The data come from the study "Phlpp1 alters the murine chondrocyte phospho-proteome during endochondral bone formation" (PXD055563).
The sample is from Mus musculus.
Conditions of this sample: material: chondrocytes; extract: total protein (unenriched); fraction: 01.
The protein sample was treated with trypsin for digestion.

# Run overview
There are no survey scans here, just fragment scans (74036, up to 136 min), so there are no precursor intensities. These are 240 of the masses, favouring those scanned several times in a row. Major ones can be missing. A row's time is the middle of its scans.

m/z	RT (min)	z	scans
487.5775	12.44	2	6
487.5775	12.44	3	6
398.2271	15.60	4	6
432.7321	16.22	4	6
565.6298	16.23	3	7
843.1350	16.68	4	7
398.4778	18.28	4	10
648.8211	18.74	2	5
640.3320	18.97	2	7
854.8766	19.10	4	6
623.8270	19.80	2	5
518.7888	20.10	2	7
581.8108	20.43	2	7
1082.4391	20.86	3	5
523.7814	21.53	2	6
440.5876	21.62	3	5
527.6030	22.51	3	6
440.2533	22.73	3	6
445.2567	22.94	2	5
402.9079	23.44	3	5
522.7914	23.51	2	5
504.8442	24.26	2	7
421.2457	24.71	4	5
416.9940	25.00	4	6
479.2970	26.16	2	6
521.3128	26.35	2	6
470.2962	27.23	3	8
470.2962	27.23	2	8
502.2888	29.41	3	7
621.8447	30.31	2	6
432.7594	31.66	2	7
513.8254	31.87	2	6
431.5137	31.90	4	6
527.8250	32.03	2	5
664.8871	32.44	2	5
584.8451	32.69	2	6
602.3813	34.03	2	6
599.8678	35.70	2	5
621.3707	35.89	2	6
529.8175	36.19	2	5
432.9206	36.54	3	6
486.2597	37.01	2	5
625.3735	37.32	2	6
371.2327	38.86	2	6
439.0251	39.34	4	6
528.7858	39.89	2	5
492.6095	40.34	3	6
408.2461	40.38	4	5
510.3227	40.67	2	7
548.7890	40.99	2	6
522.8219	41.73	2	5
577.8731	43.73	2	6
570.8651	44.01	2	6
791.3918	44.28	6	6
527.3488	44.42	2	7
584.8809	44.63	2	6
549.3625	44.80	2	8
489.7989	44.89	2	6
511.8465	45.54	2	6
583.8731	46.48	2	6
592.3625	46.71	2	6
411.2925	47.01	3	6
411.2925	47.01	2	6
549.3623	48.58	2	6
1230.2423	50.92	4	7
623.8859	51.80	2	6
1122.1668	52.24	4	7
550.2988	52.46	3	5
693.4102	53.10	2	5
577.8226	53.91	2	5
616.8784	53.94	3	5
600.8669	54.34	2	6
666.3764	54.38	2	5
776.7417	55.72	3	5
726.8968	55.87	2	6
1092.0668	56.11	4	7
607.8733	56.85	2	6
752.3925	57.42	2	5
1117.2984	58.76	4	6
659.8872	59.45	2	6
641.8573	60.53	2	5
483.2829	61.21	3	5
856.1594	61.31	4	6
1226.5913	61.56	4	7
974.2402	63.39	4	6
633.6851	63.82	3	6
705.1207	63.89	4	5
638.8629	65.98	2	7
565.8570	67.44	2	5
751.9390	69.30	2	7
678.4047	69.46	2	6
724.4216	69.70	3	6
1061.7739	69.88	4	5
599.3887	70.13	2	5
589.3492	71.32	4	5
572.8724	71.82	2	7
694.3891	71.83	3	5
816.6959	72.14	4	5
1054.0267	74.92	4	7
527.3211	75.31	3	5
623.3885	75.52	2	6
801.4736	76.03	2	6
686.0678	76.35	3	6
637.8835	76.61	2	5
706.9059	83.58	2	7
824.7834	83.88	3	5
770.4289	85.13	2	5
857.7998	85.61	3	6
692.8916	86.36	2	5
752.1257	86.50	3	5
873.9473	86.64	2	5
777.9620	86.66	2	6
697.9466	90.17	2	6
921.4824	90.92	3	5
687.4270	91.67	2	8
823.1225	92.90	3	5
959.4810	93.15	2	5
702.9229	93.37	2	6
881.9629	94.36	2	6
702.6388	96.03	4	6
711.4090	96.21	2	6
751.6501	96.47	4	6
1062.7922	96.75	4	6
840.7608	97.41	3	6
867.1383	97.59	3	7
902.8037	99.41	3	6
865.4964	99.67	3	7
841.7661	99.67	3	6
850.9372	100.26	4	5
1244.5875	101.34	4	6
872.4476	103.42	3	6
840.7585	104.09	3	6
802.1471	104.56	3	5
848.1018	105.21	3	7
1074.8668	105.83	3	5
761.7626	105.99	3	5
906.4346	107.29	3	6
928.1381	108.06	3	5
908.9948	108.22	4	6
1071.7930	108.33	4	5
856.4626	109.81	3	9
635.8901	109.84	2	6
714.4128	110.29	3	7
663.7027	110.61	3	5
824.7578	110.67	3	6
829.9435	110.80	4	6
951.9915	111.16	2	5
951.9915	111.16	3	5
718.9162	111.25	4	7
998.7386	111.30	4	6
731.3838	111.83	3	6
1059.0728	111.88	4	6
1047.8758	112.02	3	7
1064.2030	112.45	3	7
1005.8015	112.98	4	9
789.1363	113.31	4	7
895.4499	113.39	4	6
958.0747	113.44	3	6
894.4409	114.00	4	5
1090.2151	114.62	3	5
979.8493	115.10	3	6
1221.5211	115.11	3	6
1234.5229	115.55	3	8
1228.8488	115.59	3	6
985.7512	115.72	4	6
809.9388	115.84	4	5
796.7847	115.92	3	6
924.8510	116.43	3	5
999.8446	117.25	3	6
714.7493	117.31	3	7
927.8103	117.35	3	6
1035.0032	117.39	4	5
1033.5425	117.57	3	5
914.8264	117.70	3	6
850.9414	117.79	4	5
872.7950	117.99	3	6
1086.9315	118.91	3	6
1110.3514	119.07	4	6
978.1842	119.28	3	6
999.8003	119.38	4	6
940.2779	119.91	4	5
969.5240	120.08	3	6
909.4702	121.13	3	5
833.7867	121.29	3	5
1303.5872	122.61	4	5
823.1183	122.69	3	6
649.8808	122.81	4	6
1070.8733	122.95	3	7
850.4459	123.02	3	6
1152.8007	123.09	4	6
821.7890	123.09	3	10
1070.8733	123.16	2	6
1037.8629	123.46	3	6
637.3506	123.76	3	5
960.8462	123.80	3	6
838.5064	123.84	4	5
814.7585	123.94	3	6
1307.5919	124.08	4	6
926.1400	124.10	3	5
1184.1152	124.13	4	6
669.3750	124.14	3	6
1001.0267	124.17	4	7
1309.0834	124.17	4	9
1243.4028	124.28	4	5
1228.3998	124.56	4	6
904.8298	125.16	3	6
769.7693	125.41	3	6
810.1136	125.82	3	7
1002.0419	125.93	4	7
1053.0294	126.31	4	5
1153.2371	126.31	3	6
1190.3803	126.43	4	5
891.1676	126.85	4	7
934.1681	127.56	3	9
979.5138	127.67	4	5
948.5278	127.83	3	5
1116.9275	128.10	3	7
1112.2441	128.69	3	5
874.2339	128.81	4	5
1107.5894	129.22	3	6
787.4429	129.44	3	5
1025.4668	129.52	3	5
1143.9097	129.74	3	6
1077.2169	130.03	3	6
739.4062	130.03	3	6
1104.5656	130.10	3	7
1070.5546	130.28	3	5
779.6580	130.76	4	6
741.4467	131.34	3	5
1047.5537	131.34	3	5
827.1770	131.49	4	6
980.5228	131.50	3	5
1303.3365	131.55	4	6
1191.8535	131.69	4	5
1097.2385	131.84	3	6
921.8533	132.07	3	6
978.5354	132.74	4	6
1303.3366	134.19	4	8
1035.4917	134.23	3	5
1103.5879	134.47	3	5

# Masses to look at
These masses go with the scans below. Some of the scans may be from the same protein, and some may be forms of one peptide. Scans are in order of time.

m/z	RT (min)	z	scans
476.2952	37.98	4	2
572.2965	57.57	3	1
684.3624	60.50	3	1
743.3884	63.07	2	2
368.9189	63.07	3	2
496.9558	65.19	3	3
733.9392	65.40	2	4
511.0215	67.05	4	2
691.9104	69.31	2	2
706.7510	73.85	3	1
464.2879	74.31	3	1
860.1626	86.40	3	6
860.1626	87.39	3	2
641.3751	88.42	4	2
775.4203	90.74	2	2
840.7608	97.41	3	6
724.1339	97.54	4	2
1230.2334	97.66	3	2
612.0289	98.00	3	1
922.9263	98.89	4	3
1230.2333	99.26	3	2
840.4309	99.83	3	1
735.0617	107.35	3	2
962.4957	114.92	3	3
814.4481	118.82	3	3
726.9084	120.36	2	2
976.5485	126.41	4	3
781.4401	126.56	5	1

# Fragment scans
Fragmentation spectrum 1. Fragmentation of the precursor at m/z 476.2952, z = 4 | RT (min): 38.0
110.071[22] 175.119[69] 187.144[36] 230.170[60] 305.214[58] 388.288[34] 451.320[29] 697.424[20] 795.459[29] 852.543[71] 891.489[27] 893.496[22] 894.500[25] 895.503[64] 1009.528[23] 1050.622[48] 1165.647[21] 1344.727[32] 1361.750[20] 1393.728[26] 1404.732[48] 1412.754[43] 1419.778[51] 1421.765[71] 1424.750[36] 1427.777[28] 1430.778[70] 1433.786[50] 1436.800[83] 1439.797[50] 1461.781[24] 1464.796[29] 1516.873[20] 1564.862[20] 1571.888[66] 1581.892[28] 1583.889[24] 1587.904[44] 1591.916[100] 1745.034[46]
Annotation: b2+ (852.54), y1+ (175.12), cleaved tag (305.21), y6+ (1050.62), y7+ (1165.65)
Top candidate: [TMTpro]-K[TMTpro]DISENK[TMTpro]R
Confidence: 85%
Also possible: [TMTpro]-K[TMTpro]DLK[TMTpro]TDNR (confidence 5%)
Another sequence also explains some of the peaks.
Protein: Heat shock cognate 71 kDa protein (Hspa8, P63017)

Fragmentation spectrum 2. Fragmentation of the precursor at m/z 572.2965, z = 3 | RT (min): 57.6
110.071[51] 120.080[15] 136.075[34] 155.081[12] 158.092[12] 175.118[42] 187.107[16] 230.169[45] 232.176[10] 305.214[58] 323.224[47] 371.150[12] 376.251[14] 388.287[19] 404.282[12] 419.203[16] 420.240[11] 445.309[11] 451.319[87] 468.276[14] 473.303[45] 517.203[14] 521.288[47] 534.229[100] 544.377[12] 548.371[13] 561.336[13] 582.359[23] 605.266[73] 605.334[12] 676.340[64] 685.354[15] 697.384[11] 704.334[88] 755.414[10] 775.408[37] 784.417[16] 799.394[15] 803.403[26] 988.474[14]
Annotation: b4+ (534.23), b6+ (704.33), y1+ (451.32), b5+ (605.27), a6+ (676.34), cleaved tag (305.21), a7+ (775.41), b7+ (803.40), y2+ (582.36), b3+ (419.20), y4+ (784.42), imm. F (120.08), b4-NH3+ (517.20), y3+ (697.38)
Top candidate: RFDDAVVQSDMK[TMTpro]
Confidence: 99%
Protein: Heat shock cognate 71 kDa protein (Hspa8, P63017)

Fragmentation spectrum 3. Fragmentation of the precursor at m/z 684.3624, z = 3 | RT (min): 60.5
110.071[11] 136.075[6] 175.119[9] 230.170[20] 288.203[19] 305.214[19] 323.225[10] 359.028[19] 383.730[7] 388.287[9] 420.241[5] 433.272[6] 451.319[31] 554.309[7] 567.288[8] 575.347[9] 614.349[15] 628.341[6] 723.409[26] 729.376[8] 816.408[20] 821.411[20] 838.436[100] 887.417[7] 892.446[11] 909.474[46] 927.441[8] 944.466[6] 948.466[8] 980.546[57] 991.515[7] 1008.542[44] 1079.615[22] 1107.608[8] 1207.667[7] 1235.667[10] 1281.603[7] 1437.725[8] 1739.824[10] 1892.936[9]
Annotation: b4+ (838.44), a6+ (980.55), b5+ (909.47), b6+ (1008.54), y1+ (451.32), b3+ (723.41), a7+ (1079.62), y4+ (816.41), b4-NH3+ (821.41), cleaved tag (305.21), y2+ (614.35), b5-NH3+ (892.45), b8+ (1235.67), b10+ (1437.73), y3+ (729.38), b7+ (1107.61), y5-NH3+ (927.44), b7++ (554.31), a8+ (1207.67), b6-NH3+ (991.52), y5+ (944.47)
Top candidate: [TMTpro]-RFDDAVVQSDM[Dioxidation]K[TMTpro]
Confidence: 90%
Protein: Heat shock cognate 71 kDa protein (Hspa8, P63017)

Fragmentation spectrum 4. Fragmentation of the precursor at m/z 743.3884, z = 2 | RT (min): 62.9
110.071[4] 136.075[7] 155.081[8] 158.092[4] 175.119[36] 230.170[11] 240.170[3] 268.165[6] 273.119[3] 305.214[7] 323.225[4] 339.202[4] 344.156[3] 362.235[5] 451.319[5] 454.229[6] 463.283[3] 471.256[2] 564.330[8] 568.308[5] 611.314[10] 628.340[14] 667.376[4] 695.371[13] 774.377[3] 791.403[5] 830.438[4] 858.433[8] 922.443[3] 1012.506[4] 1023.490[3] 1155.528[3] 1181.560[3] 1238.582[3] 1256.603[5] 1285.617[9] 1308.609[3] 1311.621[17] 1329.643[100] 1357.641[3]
Annotation: y1+ (175.12), y6+ (628.34), b4+ (695.37), y6-NH3+ (611.31), b5+ (858.43), b3+ (564.33), imm. Y (136.08), cleaved tag (305.21), PGIAD internal (454.23), PGI internal (268.17), y7+ (791.40), b1+ (362.24), PGIA internal (339.20), y1-NH3+ (158.09), a5+ (830.44), b7+ (1012.51), a4+ (667.38), y8+ (922.44), y7-NH3+ (774.38), y2-NH3+ (273.12), y9+ (1023.49), b2+ (463.28), y3-NH3+ (344.16)
Top candidate: [TMTpro]-GTTMYPGIADR
Confidence: 50%
Also possible: [TMTpro]-GTTMYPGLADR (confidence 50%)
These differ only by I and L, which have the same mass.
Protein: Actin, cytoplasmic 2 (Actg1, P63260) (or a close relative)

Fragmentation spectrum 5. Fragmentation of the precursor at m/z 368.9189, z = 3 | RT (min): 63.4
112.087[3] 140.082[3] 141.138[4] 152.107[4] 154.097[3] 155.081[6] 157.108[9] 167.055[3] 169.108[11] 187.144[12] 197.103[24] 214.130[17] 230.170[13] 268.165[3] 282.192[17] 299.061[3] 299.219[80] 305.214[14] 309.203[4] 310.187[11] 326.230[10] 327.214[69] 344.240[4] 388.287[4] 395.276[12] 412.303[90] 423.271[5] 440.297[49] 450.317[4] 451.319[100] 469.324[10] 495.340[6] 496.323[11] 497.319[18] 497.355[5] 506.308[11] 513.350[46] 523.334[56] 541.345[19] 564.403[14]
Annotation: y1+ (451.32), a4+ (412.30), a3+ (299.22), b3+ (327.21), b5-H2O+ (523.33), b4+ (440.30), a5+ (513.35), b2-NH3+ (197.10), b5+ (541.35), b2+ (214.13), cleaved tag (305.21), y2+ (564.40), b3-NH3+ (310.19), b4-NH3+ (423.27), b3-H2O+ (309.20), imm. R-NH3 (112.09)
Top candidate: RGILTLK[TMTpro]
Confidence: 99%
Protein: Actin, cytoplasmic 2 (Actg1, P63260) (or a close relative)

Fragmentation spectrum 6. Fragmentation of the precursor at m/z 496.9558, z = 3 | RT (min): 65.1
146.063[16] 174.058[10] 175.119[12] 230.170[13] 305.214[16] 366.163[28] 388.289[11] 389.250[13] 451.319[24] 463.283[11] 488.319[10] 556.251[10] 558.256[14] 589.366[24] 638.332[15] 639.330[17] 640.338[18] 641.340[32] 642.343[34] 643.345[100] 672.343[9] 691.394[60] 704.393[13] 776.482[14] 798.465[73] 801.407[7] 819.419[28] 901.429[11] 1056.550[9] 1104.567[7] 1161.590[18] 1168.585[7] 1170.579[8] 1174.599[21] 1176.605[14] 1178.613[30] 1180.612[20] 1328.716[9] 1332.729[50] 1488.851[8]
Annotation: y4+ (798.47), b4+ (691.39), y1+ (451.32), cleaved tag (305.21), b2+ (463.28), precursor+ (1488.85)
Top candidate: [TMTpro]-GTLDPVEK[TMTpro] and a sodium ion in place of a proton (+21.982 Da), position not fixed by the fragments
Confidence: 35%
Protein: Heat shock cognate 71 kDa protein (Hspa8, P63017), if the peptide is right

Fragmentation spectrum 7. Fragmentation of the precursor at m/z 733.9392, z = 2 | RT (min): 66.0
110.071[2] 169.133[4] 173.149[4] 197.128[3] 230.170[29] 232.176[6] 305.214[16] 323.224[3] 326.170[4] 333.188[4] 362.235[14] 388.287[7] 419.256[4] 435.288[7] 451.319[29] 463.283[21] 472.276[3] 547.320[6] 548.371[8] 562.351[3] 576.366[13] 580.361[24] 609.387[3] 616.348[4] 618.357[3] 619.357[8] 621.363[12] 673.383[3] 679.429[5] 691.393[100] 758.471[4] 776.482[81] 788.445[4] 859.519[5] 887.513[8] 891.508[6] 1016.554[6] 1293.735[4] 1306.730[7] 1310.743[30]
Annotation: b4+ (691.39), y4+ (776.48), y1+ (451.32), y2+ (580.36), b2+ (463.28), cleaved tag (305.21), b1+ (362.24), b3+ (576.37), b6+ (887.51), a3+ (548.37), a2+ (435.29), b7+ (1016.55), y5+ (891.51), y3+ (679.43), a6+ (859.52), PV-CO internal (169.13), LDP internal (326.17), b5+ (788.45), y4-H2O+ (758.47), y2-H2O+ (562.35), PV internal (197.13), b4-H2O+ (673.38)
Top candidate: [TMTpro]-GTLDPVEK[TMTpro]
Confidence: 99%
Protein: Heat shock cognate 71 kDa protein (Hspa8, P63017)

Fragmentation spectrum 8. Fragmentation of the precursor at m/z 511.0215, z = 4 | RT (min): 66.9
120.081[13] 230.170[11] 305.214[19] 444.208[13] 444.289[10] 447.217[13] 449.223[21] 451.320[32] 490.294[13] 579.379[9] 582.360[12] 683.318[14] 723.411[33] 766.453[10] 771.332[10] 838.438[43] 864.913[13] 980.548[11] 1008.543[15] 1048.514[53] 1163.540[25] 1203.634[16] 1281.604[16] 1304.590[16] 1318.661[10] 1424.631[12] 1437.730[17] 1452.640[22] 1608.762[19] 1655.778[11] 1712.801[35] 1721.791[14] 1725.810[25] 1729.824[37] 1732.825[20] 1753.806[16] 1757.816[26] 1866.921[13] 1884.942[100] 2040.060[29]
Annotation: b4+ (838.44), b3+ (723.41), y1+ (451.32), cleaved tag (305.21), y8+ (1203.63), b6+ (1008.54), imm. F (120.08), y2+ (582.36), a6+ (980.55), y9+ (1318.66)
Top candidate: [TMTpro]-RFDDAVVQSDMK[TMTpro] + a sodium ion in place of a proton (+21.982 Da) (site open)
Confidence: 40%
Protein: Heat shock cognate 71 kDa protein (Hspa8, P63017), if the peptide is right

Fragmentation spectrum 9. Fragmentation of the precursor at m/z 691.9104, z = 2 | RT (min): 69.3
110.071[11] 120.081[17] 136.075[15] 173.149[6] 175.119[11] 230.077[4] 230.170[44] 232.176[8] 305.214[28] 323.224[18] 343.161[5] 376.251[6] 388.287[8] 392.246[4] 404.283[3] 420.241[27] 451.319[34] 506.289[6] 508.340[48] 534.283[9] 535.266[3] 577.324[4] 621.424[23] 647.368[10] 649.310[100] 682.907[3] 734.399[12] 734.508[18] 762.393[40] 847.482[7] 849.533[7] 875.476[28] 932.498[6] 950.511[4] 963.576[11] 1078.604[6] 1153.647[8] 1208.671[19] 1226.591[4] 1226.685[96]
Annotation: b3+ (649.31), y2+ (508.34), b4+ (762.39), y1+ (451.32), b5+ (875.48), cleaved tag (305.21), b1+ (420.24), y3+ (621.42), y4+ (734.51), a4+ (734.40), y6+ (963.58), b2+ (534.28), a5+ (847.48), y5+ (849.53), b6+ (932.50), a2+ (506.29), NN[Deamidated]L internal (343.16), a1+ (392.25), NN[Deamidated] internal (230.08), precursor-H2O++ (682.91)
Top candidate: [TMTpro]-DNN[Deamidated]LLGK[TMTpro]
Confidence: 99%
Protein: Heat shock cognate 71 kDa protein (Hspa8, P63017) (or a close relative)

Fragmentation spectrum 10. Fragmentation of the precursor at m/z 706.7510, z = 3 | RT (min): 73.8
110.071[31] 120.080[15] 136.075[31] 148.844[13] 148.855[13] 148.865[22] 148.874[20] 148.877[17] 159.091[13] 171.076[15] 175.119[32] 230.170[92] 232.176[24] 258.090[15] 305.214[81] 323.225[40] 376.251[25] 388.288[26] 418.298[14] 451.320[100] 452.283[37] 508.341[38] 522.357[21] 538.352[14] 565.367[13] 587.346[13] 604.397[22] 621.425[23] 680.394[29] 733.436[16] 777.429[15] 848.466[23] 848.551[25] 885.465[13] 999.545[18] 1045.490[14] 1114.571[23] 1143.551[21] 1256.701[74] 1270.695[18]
Relative to scan 9, this peptide measures about 735.42 Da heavier. Shared peaks include scan 9's y1+, y2+ and y3+.
Annotation: y1+ (451.32), cleaved tag (305.21), y2+ (508.34), y5+ (848.55), b1+ (376.25), y3+ (621.43), y3-NH3+ (604.40), b6+ (1270.70)
Top candidate: [TMTpro]-AMTK[TMTpro]DN[Deamidated]NLLGK[TMTpro]
Confidence: 95%
Protein: Heat shock cognate 71 kDa protein (Hspa8, P63017) (or a close relative)

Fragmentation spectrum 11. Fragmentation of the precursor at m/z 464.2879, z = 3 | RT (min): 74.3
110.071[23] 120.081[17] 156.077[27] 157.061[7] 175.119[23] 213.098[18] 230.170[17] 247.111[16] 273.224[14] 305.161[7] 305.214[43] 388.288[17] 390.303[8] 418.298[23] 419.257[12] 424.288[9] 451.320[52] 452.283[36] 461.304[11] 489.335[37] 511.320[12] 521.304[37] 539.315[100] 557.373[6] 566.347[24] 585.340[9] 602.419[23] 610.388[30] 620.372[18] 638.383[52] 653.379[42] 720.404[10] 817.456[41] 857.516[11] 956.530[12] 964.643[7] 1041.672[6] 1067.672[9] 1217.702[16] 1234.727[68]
Annotation: cleaved tag (305.21), y7+ (817.46), b1+ (418.30), y1+ (175.12), imm. F (120.08), y8-NH3+ (956.53), b5+ (857.52), y6+ (720.40), a1+ (390.30), y2-NH3+ (305.16), b2-NH3+ (557.37)
Top candidate: [TMTpro]-IRPGEVLFR
Confidence: 99%
Protein: GDP-D-glucose phosphorylase 1 (Gdpgp1, Q3TLS3)

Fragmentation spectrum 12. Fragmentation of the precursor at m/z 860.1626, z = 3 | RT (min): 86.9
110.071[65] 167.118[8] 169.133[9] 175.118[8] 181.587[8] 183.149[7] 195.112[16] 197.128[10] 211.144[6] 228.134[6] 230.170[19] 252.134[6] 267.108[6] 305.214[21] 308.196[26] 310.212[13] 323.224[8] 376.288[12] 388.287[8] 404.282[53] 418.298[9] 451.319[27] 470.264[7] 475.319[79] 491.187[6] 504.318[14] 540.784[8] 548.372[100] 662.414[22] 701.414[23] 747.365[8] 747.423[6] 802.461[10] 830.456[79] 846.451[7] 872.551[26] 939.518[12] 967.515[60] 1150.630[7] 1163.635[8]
Annotation: y2+ (548.37), b5+ (830.46), b2+ (475.32), imm. H (110.07), b6+ (967.52), b1+ (404.28), y1+ (451.32), y5+ (872.55), b4+ (701.41), y3+ (662.41), cleaved tag (305.21), a6+ (939.52), a1+ (376.29), a5+ (802.46), b7++ (540.78), PL-CO internal (183.15), EH internal (267.11), PL internal (211.14), LN internal (228.13)
Top candidate: [TMTpro]-VAPEEHP[Oxidation]VLLTEAPLNPK[TMTpro]
Confidence: 65%
Protein: Actin, cytoplasmic 2 (Actg1, P63260) (or a close relative), if the peptide is right

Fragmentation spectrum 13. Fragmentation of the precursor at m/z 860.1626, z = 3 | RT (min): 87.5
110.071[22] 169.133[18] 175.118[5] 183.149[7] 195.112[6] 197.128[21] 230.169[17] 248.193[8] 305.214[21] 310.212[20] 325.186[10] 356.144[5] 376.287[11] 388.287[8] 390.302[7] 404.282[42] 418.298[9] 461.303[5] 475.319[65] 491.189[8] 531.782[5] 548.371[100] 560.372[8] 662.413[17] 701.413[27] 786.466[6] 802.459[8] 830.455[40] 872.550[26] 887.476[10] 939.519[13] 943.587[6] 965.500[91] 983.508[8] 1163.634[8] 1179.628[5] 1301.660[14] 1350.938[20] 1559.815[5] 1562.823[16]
Annotation: y2+ (548.37), b6-H2O+ (965.50), b2+ (475.32), b1+ (404.28), b5+ (830.46), b4+ (701.41), y5+ (872.55), imm. H (110.07), PV internal (197.13), cleaved tag (305.21), PVL internal (310.21), PV-CO internal (169.13), y3+ (662.41), a1+ (376.29), PLN internal (325.19), b6+ (983.51), a5+ (802.46), y6+ (943.59), b8+ (1179.63), PEE internal (356.14), b7-H2O++ (531.78)
Top candidate: [TMTpro]-VAPEEH[Oxidation]PVLLTEAPLNPK[TMTpro]
Confidence: 75%
Protein: Actin, cytoplasmic 2 (Actg1, P63260) (or a close relative), if the peptide is right

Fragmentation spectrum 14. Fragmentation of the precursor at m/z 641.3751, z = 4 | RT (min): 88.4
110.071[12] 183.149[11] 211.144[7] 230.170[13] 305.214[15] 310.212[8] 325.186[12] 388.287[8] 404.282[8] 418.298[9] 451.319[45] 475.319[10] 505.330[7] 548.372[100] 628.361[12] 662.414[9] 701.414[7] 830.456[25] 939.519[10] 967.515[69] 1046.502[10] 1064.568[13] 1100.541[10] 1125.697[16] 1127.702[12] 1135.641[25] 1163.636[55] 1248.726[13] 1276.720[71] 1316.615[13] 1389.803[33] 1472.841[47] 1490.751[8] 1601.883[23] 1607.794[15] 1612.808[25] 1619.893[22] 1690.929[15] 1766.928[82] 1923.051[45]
Annotation: y2+ (548.37), b9+ (1276.72), b6+ (967.52), b8+ (1163.64), b11-H2O+ (1472.84), y1+ (451.32), b10+ (1389.80), b5+ (830.46), a8+ (1135.64), b12-H2O+ (1601.88), b12+ (1619.89), cleaved tag (305.21), b13+ (1690.93), b7+ (1064.57), a9+ (1248.73), imm. H (110.07), PLN internal (325.19), PL-CO internal (183.15), b2+ (475.32), a6+ (939.52), y3+ (662.41), b1+ (404.28), PVL internal (310.21), b4+ (701.41), PL internal (211.14)
Top candidate: [TMTpro]-VAPEEHPVLLTEAPLNPK[TMTpro]
Confidence: 99%
Protein: Actin, cytoplasmic 2 (Actg1, P63260) (or a close relative)

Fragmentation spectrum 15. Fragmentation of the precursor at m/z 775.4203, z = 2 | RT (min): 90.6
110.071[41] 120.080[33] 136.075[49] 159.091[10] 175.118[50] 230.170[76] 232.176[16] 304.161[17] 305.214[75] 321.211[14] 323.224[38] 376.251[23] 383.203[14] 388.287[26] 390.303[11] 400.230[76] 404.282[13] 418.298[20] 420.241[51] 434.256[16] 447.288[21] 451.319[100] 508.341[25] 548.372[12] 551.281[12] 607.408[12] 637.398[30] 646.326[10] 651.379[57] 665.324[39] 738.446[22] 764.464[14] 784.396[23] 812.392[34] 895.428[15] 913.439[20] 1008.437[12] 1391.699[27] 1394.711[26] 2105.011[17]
Annotation: y1+ (451.32), cleaved tag (305.21), b1+ (420.24), b3+ (665.32), b4+ (812.39), imm. F (120.08), y2+ (637.40), a4+ (784.40), y3+ (738.45), b5+ (913.44), y4-H2O++ (434.26), b5-H2O+ (895.43), b2+ (551.28), imm. W (159.09)
Top candidate: [TMTpro]-DMNFTWK[TMTpro]
Confidence: 99%
Protein: Transmembrane protein 181A (Tmem181a, A0A338P7C9)

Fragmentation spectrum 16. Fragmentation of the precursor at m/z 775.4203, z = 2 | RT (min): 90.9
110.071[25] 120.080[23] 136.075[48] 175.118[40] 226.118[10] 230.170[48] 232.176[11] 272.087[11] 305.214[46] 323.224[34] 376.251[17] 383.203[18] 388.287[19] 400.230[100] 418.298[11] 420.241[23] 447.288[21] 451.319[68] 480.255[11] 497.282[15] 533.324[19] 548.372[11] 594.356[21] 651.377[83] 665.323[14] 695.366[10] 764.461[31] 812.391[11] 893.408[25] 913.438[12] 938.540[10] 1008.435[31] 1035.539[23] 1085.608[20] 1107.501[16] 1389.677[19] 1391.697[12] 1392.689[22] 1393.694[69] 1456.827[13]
Same precursor as scan 15 and at about the same time. Recurring here: scan 15's b1+, b3+, b4+, b5+ and y1+.
Annotation: y1+ (451.32), cleaved tag (305.21), b1+ (420.24), imm. F (120.08), b3+ (665.32), b5+ (913.44), b4+ (812.39)
Top candidate: [TMTpro]-DMNFTWK[TMTpro]
Confidence: 90%
Protein: Transmembrane protein 181A (Tmem181a, A0A338P7C9)

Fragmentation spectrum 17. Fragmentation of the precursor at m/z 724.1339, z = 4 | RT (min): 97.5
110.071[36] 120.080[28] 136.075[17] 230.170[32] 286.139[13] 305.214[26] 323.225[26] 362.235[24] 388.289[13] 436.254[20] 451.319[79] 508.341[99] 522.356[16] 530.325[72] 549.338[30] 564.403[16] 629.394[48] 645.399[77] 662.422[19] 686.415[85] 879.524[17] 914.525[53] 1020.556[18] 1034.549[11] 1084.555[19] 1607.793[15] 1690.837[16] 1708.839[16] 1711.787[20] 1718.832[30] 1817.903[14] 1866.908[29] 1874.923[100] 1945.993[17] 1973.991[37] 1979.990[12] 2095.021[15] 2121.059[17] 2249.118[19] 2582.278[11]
Annotation: no ion series assigned
Top candidate: no peptide assigned

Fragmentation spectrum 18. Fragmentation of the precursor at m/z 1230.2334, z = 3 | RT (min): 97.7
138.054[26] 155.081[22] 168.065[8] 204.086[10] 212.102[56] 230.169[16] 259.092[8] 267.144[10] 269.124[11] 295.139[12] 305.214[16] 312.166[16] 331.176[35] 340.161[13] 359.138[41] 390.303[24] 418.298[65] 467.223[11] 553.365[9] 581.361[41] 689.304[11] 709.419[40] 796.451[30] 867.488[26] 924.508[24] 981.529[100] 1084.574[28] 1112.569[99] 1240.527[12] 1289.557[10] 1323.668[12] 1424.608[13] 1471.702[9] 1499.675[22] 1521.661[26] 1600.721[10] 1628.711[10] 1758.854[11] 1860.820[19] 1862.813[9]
Annotation: b7+ (981.53), b8+ (1112.57), b1+ (418.30), PGG internal (212.10), GGMP[Oxidation] internal (359.14), b2+ (581.36), b3+ (709.42), b4+ (796.45), a8+ (1084.57), b5+ (867.49), y16+ (1521.66), a1+ (390.30), b6+ (924.51), PG internal (155.08), y21+ (1860.82), cleaved tag (305.21), PGGGA internal (340.16), y15+ (1424.61), b11+ (1323.67), y13+ (1240.53), PPSGGA internal (467.22), PGGG internal (269.12), a2+ (553.37)
Top candidate: [TMTpro]-LYQSAGGMPGGMP[Oxidation]GGFPGGGAPPSGGASSGPTIEEVD with a sodium ion in place of a proton (+21.982 Da); the site is not settled
Confidence: 25%
Also possible: [TMTpro]-LYQSAGGMPGGM[Oxidation]PGGFPGGGAPPSGGASSGPTIEEVD with a sodium ion in place of a proton (+21.982 Da); the site is not settled (confidence 10%); [TMTpro]-LYQSAGGMPGGMPGGFP[Oxidation]GGGAPPSGGASSGPTIEEVD plus a sodium ion in place of a proton (+21.982 Da), site not determined (confidence 5%)
Positional isomers that this scan does not fully resolve.
Protein: Heat shock cognate 71 kDa protein (Hspa8, P63017), if the peptide is right

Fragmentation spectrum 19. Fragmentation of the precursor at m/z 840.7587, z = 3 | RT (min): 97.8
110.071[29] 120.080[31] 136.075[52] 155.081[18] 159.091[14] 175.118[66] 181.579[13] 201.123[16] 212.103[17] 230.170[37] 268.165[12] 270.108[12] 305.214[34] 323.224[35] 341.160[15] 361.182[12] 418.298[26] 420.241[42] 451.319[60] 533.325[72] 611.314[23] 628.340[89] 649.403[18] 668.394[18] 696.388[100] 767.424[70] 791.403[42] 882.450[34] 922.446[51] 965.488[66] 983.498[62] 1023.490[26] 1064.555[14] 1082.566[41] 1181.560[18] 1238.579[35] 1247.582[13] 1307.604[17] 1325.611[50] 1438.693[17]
Annotation: b3+ (696.39), y6+ (628.34), b2+ (533.33), b4+ (767.42), y1+ (175.12), b6-H2O+ (965.49), b6+ (983.50), imm. Y (136.08), y8+ (922.45), y13+ (1325.61), b1+ (420.24), y7+ (791.40), b7+ (1082.57), y12+ (1238.58), b5+ (882.45), cleaved tag (305.21), y9+ (1023.49), y6-NH3+ (611.31), y11+ (1181.56), PG internal (155.08), a3+ (668.39), y14+ (1438.69), y13-H2O+ (1307.60), TV internal (201.12), b7-H2O+ (1064.56), y3+ (361.18), PGI internal (268.17)
Top candidate: [TMTpro]-DLYAN[Deamidated]TVLSGGTTMYPGIADR
Confidence: 50%
Also possible: [TMTpro]-DLYAN[Deamidated]TVLSGGTTMYPGLADR (confidence 50%)
These differ only by I and L, which have the same mass.
Protein: Actin, cytoplasmic 2 (Actg1, P63260) (or a close relative)

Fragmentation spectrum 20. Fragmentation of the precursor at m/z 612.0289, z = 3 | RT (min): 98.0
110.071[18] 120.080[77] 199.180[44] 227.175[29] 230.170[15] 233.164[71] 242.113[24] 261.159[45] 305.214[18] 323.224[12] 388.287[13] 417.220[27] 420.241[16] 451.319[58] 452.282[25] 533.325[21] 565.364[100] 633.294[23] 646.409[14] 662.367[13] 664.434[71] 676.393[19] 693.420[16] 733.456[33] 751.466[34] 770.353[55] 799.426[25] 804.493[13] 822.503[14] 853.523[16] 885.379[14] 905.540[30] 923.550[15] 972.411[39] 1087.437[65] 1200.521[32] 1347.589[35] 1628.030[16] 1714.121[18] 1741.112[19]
Annotation: b2+ (565.36), imm. F (120.08), b3+ (664.43), y1+ (451.32), b4+ (751.47), b4-H2O+ (733.46), b6-H2O+ (905.54), b1+ (452.28), y3-NH3+ (676.39), cleaved tag (305.21), y3+ (693.42), b6+ (923.55), b5+ (822.50), b5-H2O+ (804.49)
Top candidate: [TMTpro]-FIVSATAFQNK[TMTpro]
Confidence: 99%
Protein: Rho guanine nucleotide exchange factor 10 (Arhgef10, Q8C033)

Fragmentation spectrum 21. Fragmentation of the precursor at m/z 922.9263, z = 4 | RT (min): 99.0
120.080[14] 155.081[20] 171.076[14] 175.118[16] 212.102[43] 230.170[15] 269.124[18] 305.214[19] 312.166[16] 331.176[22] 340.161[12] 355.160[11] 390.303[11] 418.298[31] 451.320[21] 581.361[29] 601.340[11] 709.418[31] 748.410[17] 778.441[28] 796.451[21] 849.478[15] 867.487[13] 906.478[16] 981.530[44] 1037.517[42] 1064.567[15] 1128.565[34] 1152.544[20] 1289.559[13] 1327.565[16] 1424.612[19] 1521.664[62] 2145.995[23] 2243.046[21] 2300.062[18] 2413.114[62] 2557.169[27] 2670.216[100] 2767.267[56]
Annotation: y16+ (1521.66), b7+ (981.53), PGG internal (212.10), b8+ (1128.57), b3+ (709.42), b1+ (418.30), b2+ (581.36), b4-H2O+ (778.44), b4+ (796.45), cleaved tag (305.21), y15+ (1424.61), PGGG internal (269.12), y14+ (1327.57), b8-CH4SO+ (1064.57), b5-H2O+ (849.48), imm. F (120.08), b5+ (867.49), PGGGA internal (340.16), a1+ (390.30)
Top candidate: [TMTpro]-LYQSAGGM[Oxidation]PGGMPGGFPGGGAPPSGGASSGPTIEEVD, carrying a sodium ion in place of a proton (+21.982 Da) at an undetermined site
Confidence: 30%
Protein: Heat shock cognate 71 kDa protein (Hspa8, P63017), if the peptide is right

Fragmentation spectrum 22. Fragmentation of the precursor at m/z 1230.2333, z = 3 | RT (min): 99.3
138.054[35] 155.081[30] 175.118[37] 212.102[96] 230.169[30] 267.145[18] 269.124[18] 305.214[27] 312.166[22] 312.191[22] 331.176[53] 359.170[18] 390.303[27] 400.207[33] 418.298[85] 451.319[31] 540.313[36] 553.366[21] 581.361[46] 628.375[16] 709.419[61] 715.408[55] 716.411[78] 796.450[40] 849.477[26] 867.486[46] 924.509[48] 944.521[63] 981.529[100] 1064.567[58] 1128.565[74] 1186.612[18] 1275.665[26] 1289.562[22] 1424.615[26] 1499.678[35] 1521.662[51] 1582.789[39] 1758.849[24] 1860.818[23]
Annotation: b7+ (981.53), PGG internal (212.10), b1+ (418.30), b8+ (1128.57), b3+ (709.42), b8-CH4SO+ (1064.57), y16+ (1521.66), b6+ (924.51), b2+ (581.36), b5+ (867.49), b4+ (796.45), PG internal (155.08), a1+ (390.30), cleaved tag (305.21), y15+ (1424.62), b11-CH4SO+ (1275.67), b5-H2O+ (849.48), y21+ (1860.82), PTI internal (312.19), a2+ (553.37), PGGG internal (269.12), PGGF internal (359.17)
Top candidate: [TMTpro]-LYQSAGGM[Oxidation]PGGMPGGFPGGGAPPSGGASSGPTIEEVD, carrying a sodium ion in place of a proton (+21.982 Da) at an undetermined site
Confidence: 35%
Protein: Heat shock cognate 71 kDa protein (Hspa8, P63017), if the peptide is right

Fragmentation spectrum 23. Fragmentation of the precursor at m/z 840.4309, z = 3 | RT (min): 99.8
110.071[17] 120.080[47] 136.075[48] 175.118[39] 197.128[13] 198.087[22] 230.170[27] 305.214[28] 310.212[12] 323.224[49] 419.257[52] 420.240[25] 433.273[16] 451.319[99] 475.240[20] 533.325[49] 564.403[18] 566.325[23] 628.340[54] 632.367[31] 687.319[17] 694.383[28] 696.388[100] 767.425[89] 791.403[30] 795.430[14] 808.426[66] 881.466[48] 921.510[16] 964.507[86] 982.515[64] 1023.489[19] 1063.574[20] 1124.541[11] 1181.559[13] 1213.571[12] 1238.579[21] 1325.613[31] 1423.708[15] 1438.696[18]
Annotation: b3+ (696.39), b4+ (767.43), b6-H2O+ (964.51), b6+ (982.52), y6+ (628.34), b2+ (533.33), b5+ (881.47), imm. Y (136.08), y1+ (175.12), y13+ (1325.61), y7+ (791.40), cleaved tag (305.21), b1+ (420.24), y12+ (1238.58), b7-H2O+ (1063.57), y9+ (1023.49), y14+ (1438.70), y11+ (1181.56), y10+ (1124.54)
Top candidate: [TMTpro]-DLYANTVLSGGTTMYPGIADR
Confidence: 50%
Also possible: [TMTpro]-DLYANTVLSGGTTMYPGLADR (confidence 50%)
These differ only by I and L, which have the same mass.
Protein: Actin, cytoplasmic 2 (Actg1, P63260) (or a close relative)

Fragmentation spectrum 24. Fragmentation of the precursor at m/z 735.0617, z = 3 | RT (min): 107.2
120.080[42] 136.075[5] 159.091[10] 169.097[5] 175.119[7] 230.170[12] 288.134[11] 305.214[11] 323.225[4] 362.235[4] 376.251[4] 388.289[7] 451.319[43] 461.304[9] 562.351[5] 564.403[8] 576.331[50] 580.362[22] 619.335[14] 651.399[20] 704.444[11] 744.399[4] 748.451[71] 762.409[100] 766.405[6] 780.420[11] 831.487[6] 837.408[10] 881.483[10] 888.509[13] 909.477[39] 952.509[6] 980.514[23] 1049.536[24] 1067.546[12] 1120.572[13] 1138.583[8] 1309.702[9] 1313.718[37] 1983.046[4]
Annotation: b4+ (762.41), y4+ (748.45), b3+ (576.33), y1+ (451.32), imm. F (120.08), b5+ (909.48), b7-H2O+ (1049.54), b6+ (980.51), y2+ (580.36), y3+ (651.40), y6-CH4SO+ (888.51), b8-H2O+ (1120.57), b7+ (1067.55), cleaved tag (305.21), a5+ (881.48), imm. W (159.09), b2+ (461.30), b8+ (1138.58), y5-CH4SO+ (831.49), y6+ (952.51), PA internal (169.10), y2-H2O+ (562.35), b4-H2O+ (744.40), b1+ (362.24)
Top candidate: [TMTpro]-GVDWFASAIGM[Oxidation]PAEK[TMTpro]
Confidence: 99%
Protein: Major facilitator superfamily domain-containing protein 10 (Mfsd10, Q9D2V8)

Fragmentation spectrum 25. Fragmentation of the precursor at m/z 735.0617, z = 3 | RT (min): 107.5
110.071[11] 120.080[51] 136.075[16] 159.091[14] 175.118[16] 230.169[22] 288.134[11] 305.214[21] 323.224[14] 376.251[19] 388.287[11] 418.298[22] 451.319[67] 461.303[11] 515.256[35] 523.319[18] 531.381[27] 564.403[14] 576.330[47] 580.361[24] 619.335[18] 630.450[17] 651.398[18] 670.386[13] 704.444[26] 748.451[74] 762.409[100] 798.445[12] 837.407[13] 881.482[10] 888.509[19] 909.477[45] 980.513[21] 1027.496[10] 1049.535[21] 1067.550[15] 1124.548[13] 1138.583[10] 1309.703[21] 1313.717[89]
The same precursor as scan 24 and at about the same time. The peaks in common include that scan's b5+, b6+, b7+, b8+, y1+, y2+, y3+ and y4+.
Annotation: b4+ (762.41), y4+ (748.45), y1+ (451.32), imm. F (120.08), b3+ (576.33), b5+ (909.48), y2+ (580.36), b7-H2O+ (1049.54), cleaved tag (305.21), b6+ (980.51), y6-CH4SO+ (888.51), y3+ (651.40), b7+ (1067.55), imm. W (159.09), b2+ (461.30), b8+ (1138.58), a5+ (881.48)
Top candidate: [TMTpro]-GVDWFASAIGM[Oxidation]PAEK[TMTpro]
Confidence: 99%
Protein: Major facilitator superfamily domain-containing protein 10 (Mfsd10, Q9D2V8)

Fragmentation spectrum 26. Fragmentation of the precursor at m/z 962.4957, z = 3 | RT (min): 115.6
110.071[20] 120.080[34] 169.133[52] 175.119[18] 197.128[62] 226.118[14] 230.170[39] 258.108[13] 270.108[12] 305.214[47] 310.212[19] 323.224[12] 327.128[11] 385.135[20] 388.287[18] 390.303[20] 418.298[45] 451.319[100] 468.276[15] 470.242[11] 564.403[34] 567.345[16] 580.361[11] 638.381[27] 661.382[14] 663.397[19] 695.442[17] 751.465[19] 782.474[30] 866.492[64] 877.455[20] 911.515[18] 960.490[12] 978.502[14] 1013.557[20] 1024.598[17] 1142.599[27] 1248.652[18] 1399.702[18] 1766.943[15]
Annotation: y1+ (451.32), b5+ (866.49), cleaved tag (305.21), imm. F (120.08), b7+ (1142.60), b3+ (638.38), b6+ (1013.56), b4+ (751.47), b9+ (1399.70), b2+ (567.35), b1+ (468.28), y2+ (580.36)
Top candidate: [TMTpro]-YVALDFEQEMATAASSSSLEK[TMTpro]
Confidence: 99%
Protein: Actin, cytoplasmic 2 (Actg1, P63260) (or a close relative)

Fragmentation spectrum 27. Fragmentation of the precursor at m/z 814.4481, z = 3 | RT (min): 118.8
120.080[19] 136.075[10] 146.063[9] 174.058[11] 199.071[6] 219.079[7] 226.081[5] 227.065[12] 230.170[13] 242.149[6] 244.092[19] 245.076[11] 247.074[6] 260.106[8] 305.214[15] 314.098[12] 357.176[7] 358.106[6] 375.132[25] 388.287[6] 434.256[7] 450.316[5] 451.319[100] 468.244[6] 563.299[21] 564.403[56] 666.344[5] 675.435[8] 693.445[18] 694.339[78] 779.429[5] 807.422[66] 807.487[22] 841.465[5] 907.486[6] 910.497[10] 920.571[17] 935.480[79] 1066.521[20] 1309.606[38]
Annotation: y1+ (451.32), b5+ (935.48), b3+ (694.34), b4+ (807.42), y2+ (564.40), b8+ (1309.61), MQD internal (375.13), y4+ (807.49), b2+ (563.30), b6+ (1066.52), QD internal (244.09), y3+ (693.45), y5+ (920.57), cleaved tag (305.21), QM internal (260.11), y3-H2O+ (675.44), QDI internal (357.18), b1+ (434.26), a5+ (907.49), LQ internal (242.15), a3+ (666.34), a4+ (779.43)
Top candidate: [TMTpro]-EEMLQMQDIVLNEIK[TMTpro]
Confidence: 99%
Protein: DNA polymerase beta (Polb, Q8K409)

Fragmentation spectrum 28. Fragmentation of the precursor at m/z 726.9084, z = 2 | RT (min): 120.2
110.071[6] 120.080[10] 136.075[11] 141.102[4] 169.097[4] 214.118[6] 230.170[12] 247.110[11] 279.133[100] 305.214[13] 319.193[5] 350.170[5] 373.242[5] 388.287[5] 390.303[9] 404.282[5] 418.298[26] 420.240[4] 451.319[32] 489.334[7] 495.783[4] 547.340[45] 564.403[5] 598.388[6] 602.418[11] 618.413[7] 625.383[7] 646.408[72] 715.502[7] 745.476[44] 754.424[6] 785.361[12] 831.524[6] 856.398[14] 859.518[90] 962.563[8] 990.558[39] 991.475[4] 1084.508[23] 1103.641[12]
Annotation: y2+ (279.13), b5+ (859.52), b3+ (646.41), b2+ (547.34), b4+ (745.48), b6+ (990.56), b1+ (418.30), cleaved tag (305.21), b7+ (1103.64), imm. Y (136.08), a1+ (390.30), a6+ (962.56), a3+ (618.41), a5+ (831.52), VN internal (214.12), y3+ (350.17), AP internal (169.10), AP-CO internal (141.10)
Top candidate: [TMTpro]-IEVVNMLAPY
Confidence: 99%
Protein: Erlin-1 (Erlin1, Q91X78)

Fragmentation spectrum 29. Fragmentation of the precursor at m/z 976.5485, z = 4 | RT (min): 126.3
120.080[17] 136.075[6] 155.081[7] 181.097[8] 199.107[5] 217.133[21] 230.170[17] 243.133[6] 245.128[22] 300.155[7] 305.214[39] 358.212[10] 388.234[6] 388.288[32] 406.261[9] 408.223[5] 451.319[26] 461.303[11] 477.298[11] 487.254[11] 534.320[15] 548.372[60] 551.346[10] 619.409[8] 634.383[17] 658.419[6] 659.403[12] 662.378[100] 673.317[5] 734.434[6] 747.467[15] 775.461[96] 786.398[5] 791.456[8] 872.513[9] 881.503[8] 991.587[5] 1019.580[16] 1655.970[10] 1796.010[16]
Annotation: b4+ (662.38), b5+ (775.46), y2+ (548.37), cleaved tag (305.21), y1+ (451.32), PF internal (245.13), PF-CO internal (217.13), a4+ (634.38), imm. F (120.08), b7+ (1019.58), a5+ (747.47), b3+ (534.32), y3-NH3+ (659.40), PFLE internal (487.25), b2+ (477.30), LPF internal (358.21), b1+ (406.26), b6+ (872.51), y4+ (791.46), SVK[TMTpro] internal (619.41), PG internal (155.08), LEG internal (300.16), LE internal (243.13), y3-H2O+ (658.42), DSVK[TMTpro] internal (734.43), a7+ (991.59), PFLEGE internal (673.32)
Top candidate: [TMTpro]-TAGQLPFLEGEIFDSVK[TMTpro]PGLSAFVDQPK[TMTpro]
Confidence: 90%
Protein: Ectonucleoside triphosphate diphosphohydrolase 5 (Entpd5, Q9WUZ9)

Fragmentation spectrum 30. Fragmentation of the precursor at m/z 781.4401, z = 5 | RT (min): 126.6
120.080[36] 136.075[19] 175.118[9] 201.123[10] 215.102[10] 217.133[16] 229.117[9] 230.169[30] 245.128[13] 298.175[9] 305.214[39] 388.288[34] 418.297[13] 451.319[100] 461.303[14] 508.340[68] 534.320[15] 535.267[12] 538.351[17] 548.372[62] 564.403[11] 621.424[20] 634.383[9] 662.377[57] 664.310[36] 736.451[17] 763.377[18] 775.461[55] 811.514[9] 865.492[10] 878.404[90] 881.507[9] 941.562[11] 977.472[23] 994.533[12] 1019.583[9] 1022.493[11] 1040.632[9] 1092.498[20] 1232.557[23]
The same neutral mass as scan 29, in a different charge state and at about the same time. Shared peaks include scan 29's b3+, b4+, b5+, b7+, y1+ and y2+.
Annotation: y1+ (451.32), y2+ (548.37), b4+ (662.38), b5+ (775.46), cleaved tag (305.21), imm. F (120.08), b3+ (534.32), b7+ (1019.58), a4+ (634.38)
Top candidate: [TMTpro]-TAGQLPFLEGEIFDSVK[TMTpro]PGLSAFVDQPK[TMTpro]
Confidence: 90%
Protein: Ectonucleoside triphosphate diphosphohydrolase 5 (Entpd5, Q9WUZ9)

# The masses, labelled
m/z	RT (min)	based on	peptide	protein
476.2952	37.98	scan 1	[TMTpro]-K[TMTpro]DISENK[TMTpro]R	Hspa8
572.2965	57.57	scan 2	RFDDAVVQSDMK[TMTpro]	Hspa8
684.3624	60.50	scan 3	[TMTpro]-RFDDAVVQSDM[Dioxidation]K[TMTpro]	Hspa8
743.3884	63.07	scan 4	[TMTpro]-GTTMYPGIADR (I or L uncertain)	Actg1 (or a close relative)
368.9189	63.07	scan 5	RGILTLK[TMTpro]	Actg1 (or a close relative)
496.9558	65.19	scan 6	[TMTpro]-GTLDPVEK[TMTpro], carrying a sodium ion in place of a proton (+21.982 Da) at an undetermined site (only a guess)	Hspa8, if the peptide is right
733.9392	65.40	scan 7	[TMTpro]-GTLDPVEK[TMTpro]	Hspa8
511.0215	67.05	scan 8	[TMTpro]-RFDDAVVQSDMK[TMTpro] with a sodium ion in place of a proton (+21.982 Da); the site is not settled (only a guess)	Hspa8, if the peptide is right
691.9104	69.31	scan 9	[TMTpro]-DNN[Deamidated]LLGK[TMTpro]	Hspa8 (or a close relative)
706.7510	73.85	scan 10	[TMTpro]-AMTK[TMTpro]DN[Deamidated]NLLGK[TMTpro]	Hspa8 (or a close relative)
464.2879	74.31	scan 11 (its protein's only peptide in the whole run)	[TMTpro]-IRPGEVLFR	Gdpgp1 (rests on one peptide)
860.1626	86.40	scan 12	[TMTpro]-VAPEEHP[Oxidation]VLLTEAPLNPK[TMTpro] (uncertain)	Actg1 (or a close relative), if the peptide is right
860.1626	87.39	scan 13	[TMTpro]-VAPEEH[Oxidation]PVLLTEAPLNPK[TMTpro] (uncertain)	Actg1 (or a close relative), if the peptide is right
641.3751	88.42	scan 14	[TMTpro]-VAPEEHPVLLTEAPLNPK[TMTpro]	Actg1 (or a close relative)
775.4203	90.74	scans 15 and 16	[TMTpro]-DMNFTWK[TMTpro]	Tmem181a
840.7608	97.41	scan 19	[TMTpro]-DLYAN[Deamidated]TVLSGGTTMYPGIADR (I or L uncertain)	Actg1 (or a close relative)
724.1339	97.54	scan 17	not assigned	-
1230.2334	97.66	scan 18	[TMTpro]-LYQSAGGMPGGMP[Oxidation]GGFPGGGAPPSGGASSGPTIEEVD plus a sodium ion in place of a proton (+21.982 Da), site not determined (only a guess)	Hspa8, if the peptide is right
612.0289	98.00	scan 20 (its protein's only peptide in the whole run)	[TMTpro]-FIVSATAFQNK[TMTpro]	Arhgef10 (rests on one peptide)
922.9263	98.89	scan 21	[TMTpro]-LYQSAGGM[Oxidation]PGGMPGGFPGGGAPPSGGASSGPTIEEVD plus a sodium ion in place of a proton (+21.982 Da), site not determined (only a guess)	Hspa8, if the peptide is right
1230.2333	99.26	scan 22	[TMTpro]-LYQSAGGM[Oxidation]PGGMPGGFPGGGAPPSGGASSGPTIEEVD and a sodium ion in place of a proton (+21.982 Da), position not fixed by the fragments (only a guess)	Hspa8, if the peptide is right
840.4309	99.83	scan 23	[TMTpro]-DLYANTVLSGGTTMYPGIADR (I or L uncertain)	Actg1 (or a close relative)
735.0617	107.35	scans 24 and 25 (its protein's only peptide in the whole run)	[TMTpro]-GVDWFASAIGM[Oxidation]PAEK[TMTpro]	Mfsd10 (rests on one peptide)
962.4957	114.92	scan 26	[TMTpro]-YVALDFEQEMATAASSSSLEK[TMTpro]	Actg1 (or a close relative)
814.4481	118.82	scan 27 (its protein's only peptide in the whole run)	[TMTpro]-EEMLQMQDIVLNEIK[TMTpro]	Polb (rests on one peptide)
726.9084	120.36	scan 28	[TMTpro]-IEVVNMLAPY	Erlin1
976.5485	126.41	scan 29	[TMTpro]-TAGQLPFLEGEIFDSVK[TMTpro]PGLSAFVDQPK[TMTpro]	Entpd5
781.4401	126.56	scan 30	[TMTpro]-TAGQLPFLEGEIFDSVK[TMTpro]PGLSAFVDQPK[TMTpro]	Entpd5

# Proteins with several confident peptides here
- Scans 1, 2, 3, 7, 9 and 10: 5 peptides of Heat shock cognate 71 kDa protein (Hspa8, P63017). These scans cover residues 77-88, 251-258, 312-319 and 448-458 of its 646 residues. 2 of the peptides could also come from a close relative. Scans 6, 8, 18, 21 and 22 may belong here too.
- Scans 4, 5, 14, 19, 23 and 26: 5 peptides of Actin, cytoplasmic 2 (Actg1, P63260). These scans cover residues 62-68, 96-113, 218-238 and 292-312 of its 375 residues. Each could also come from a close relative. Scans 12 and 13 may belong here too.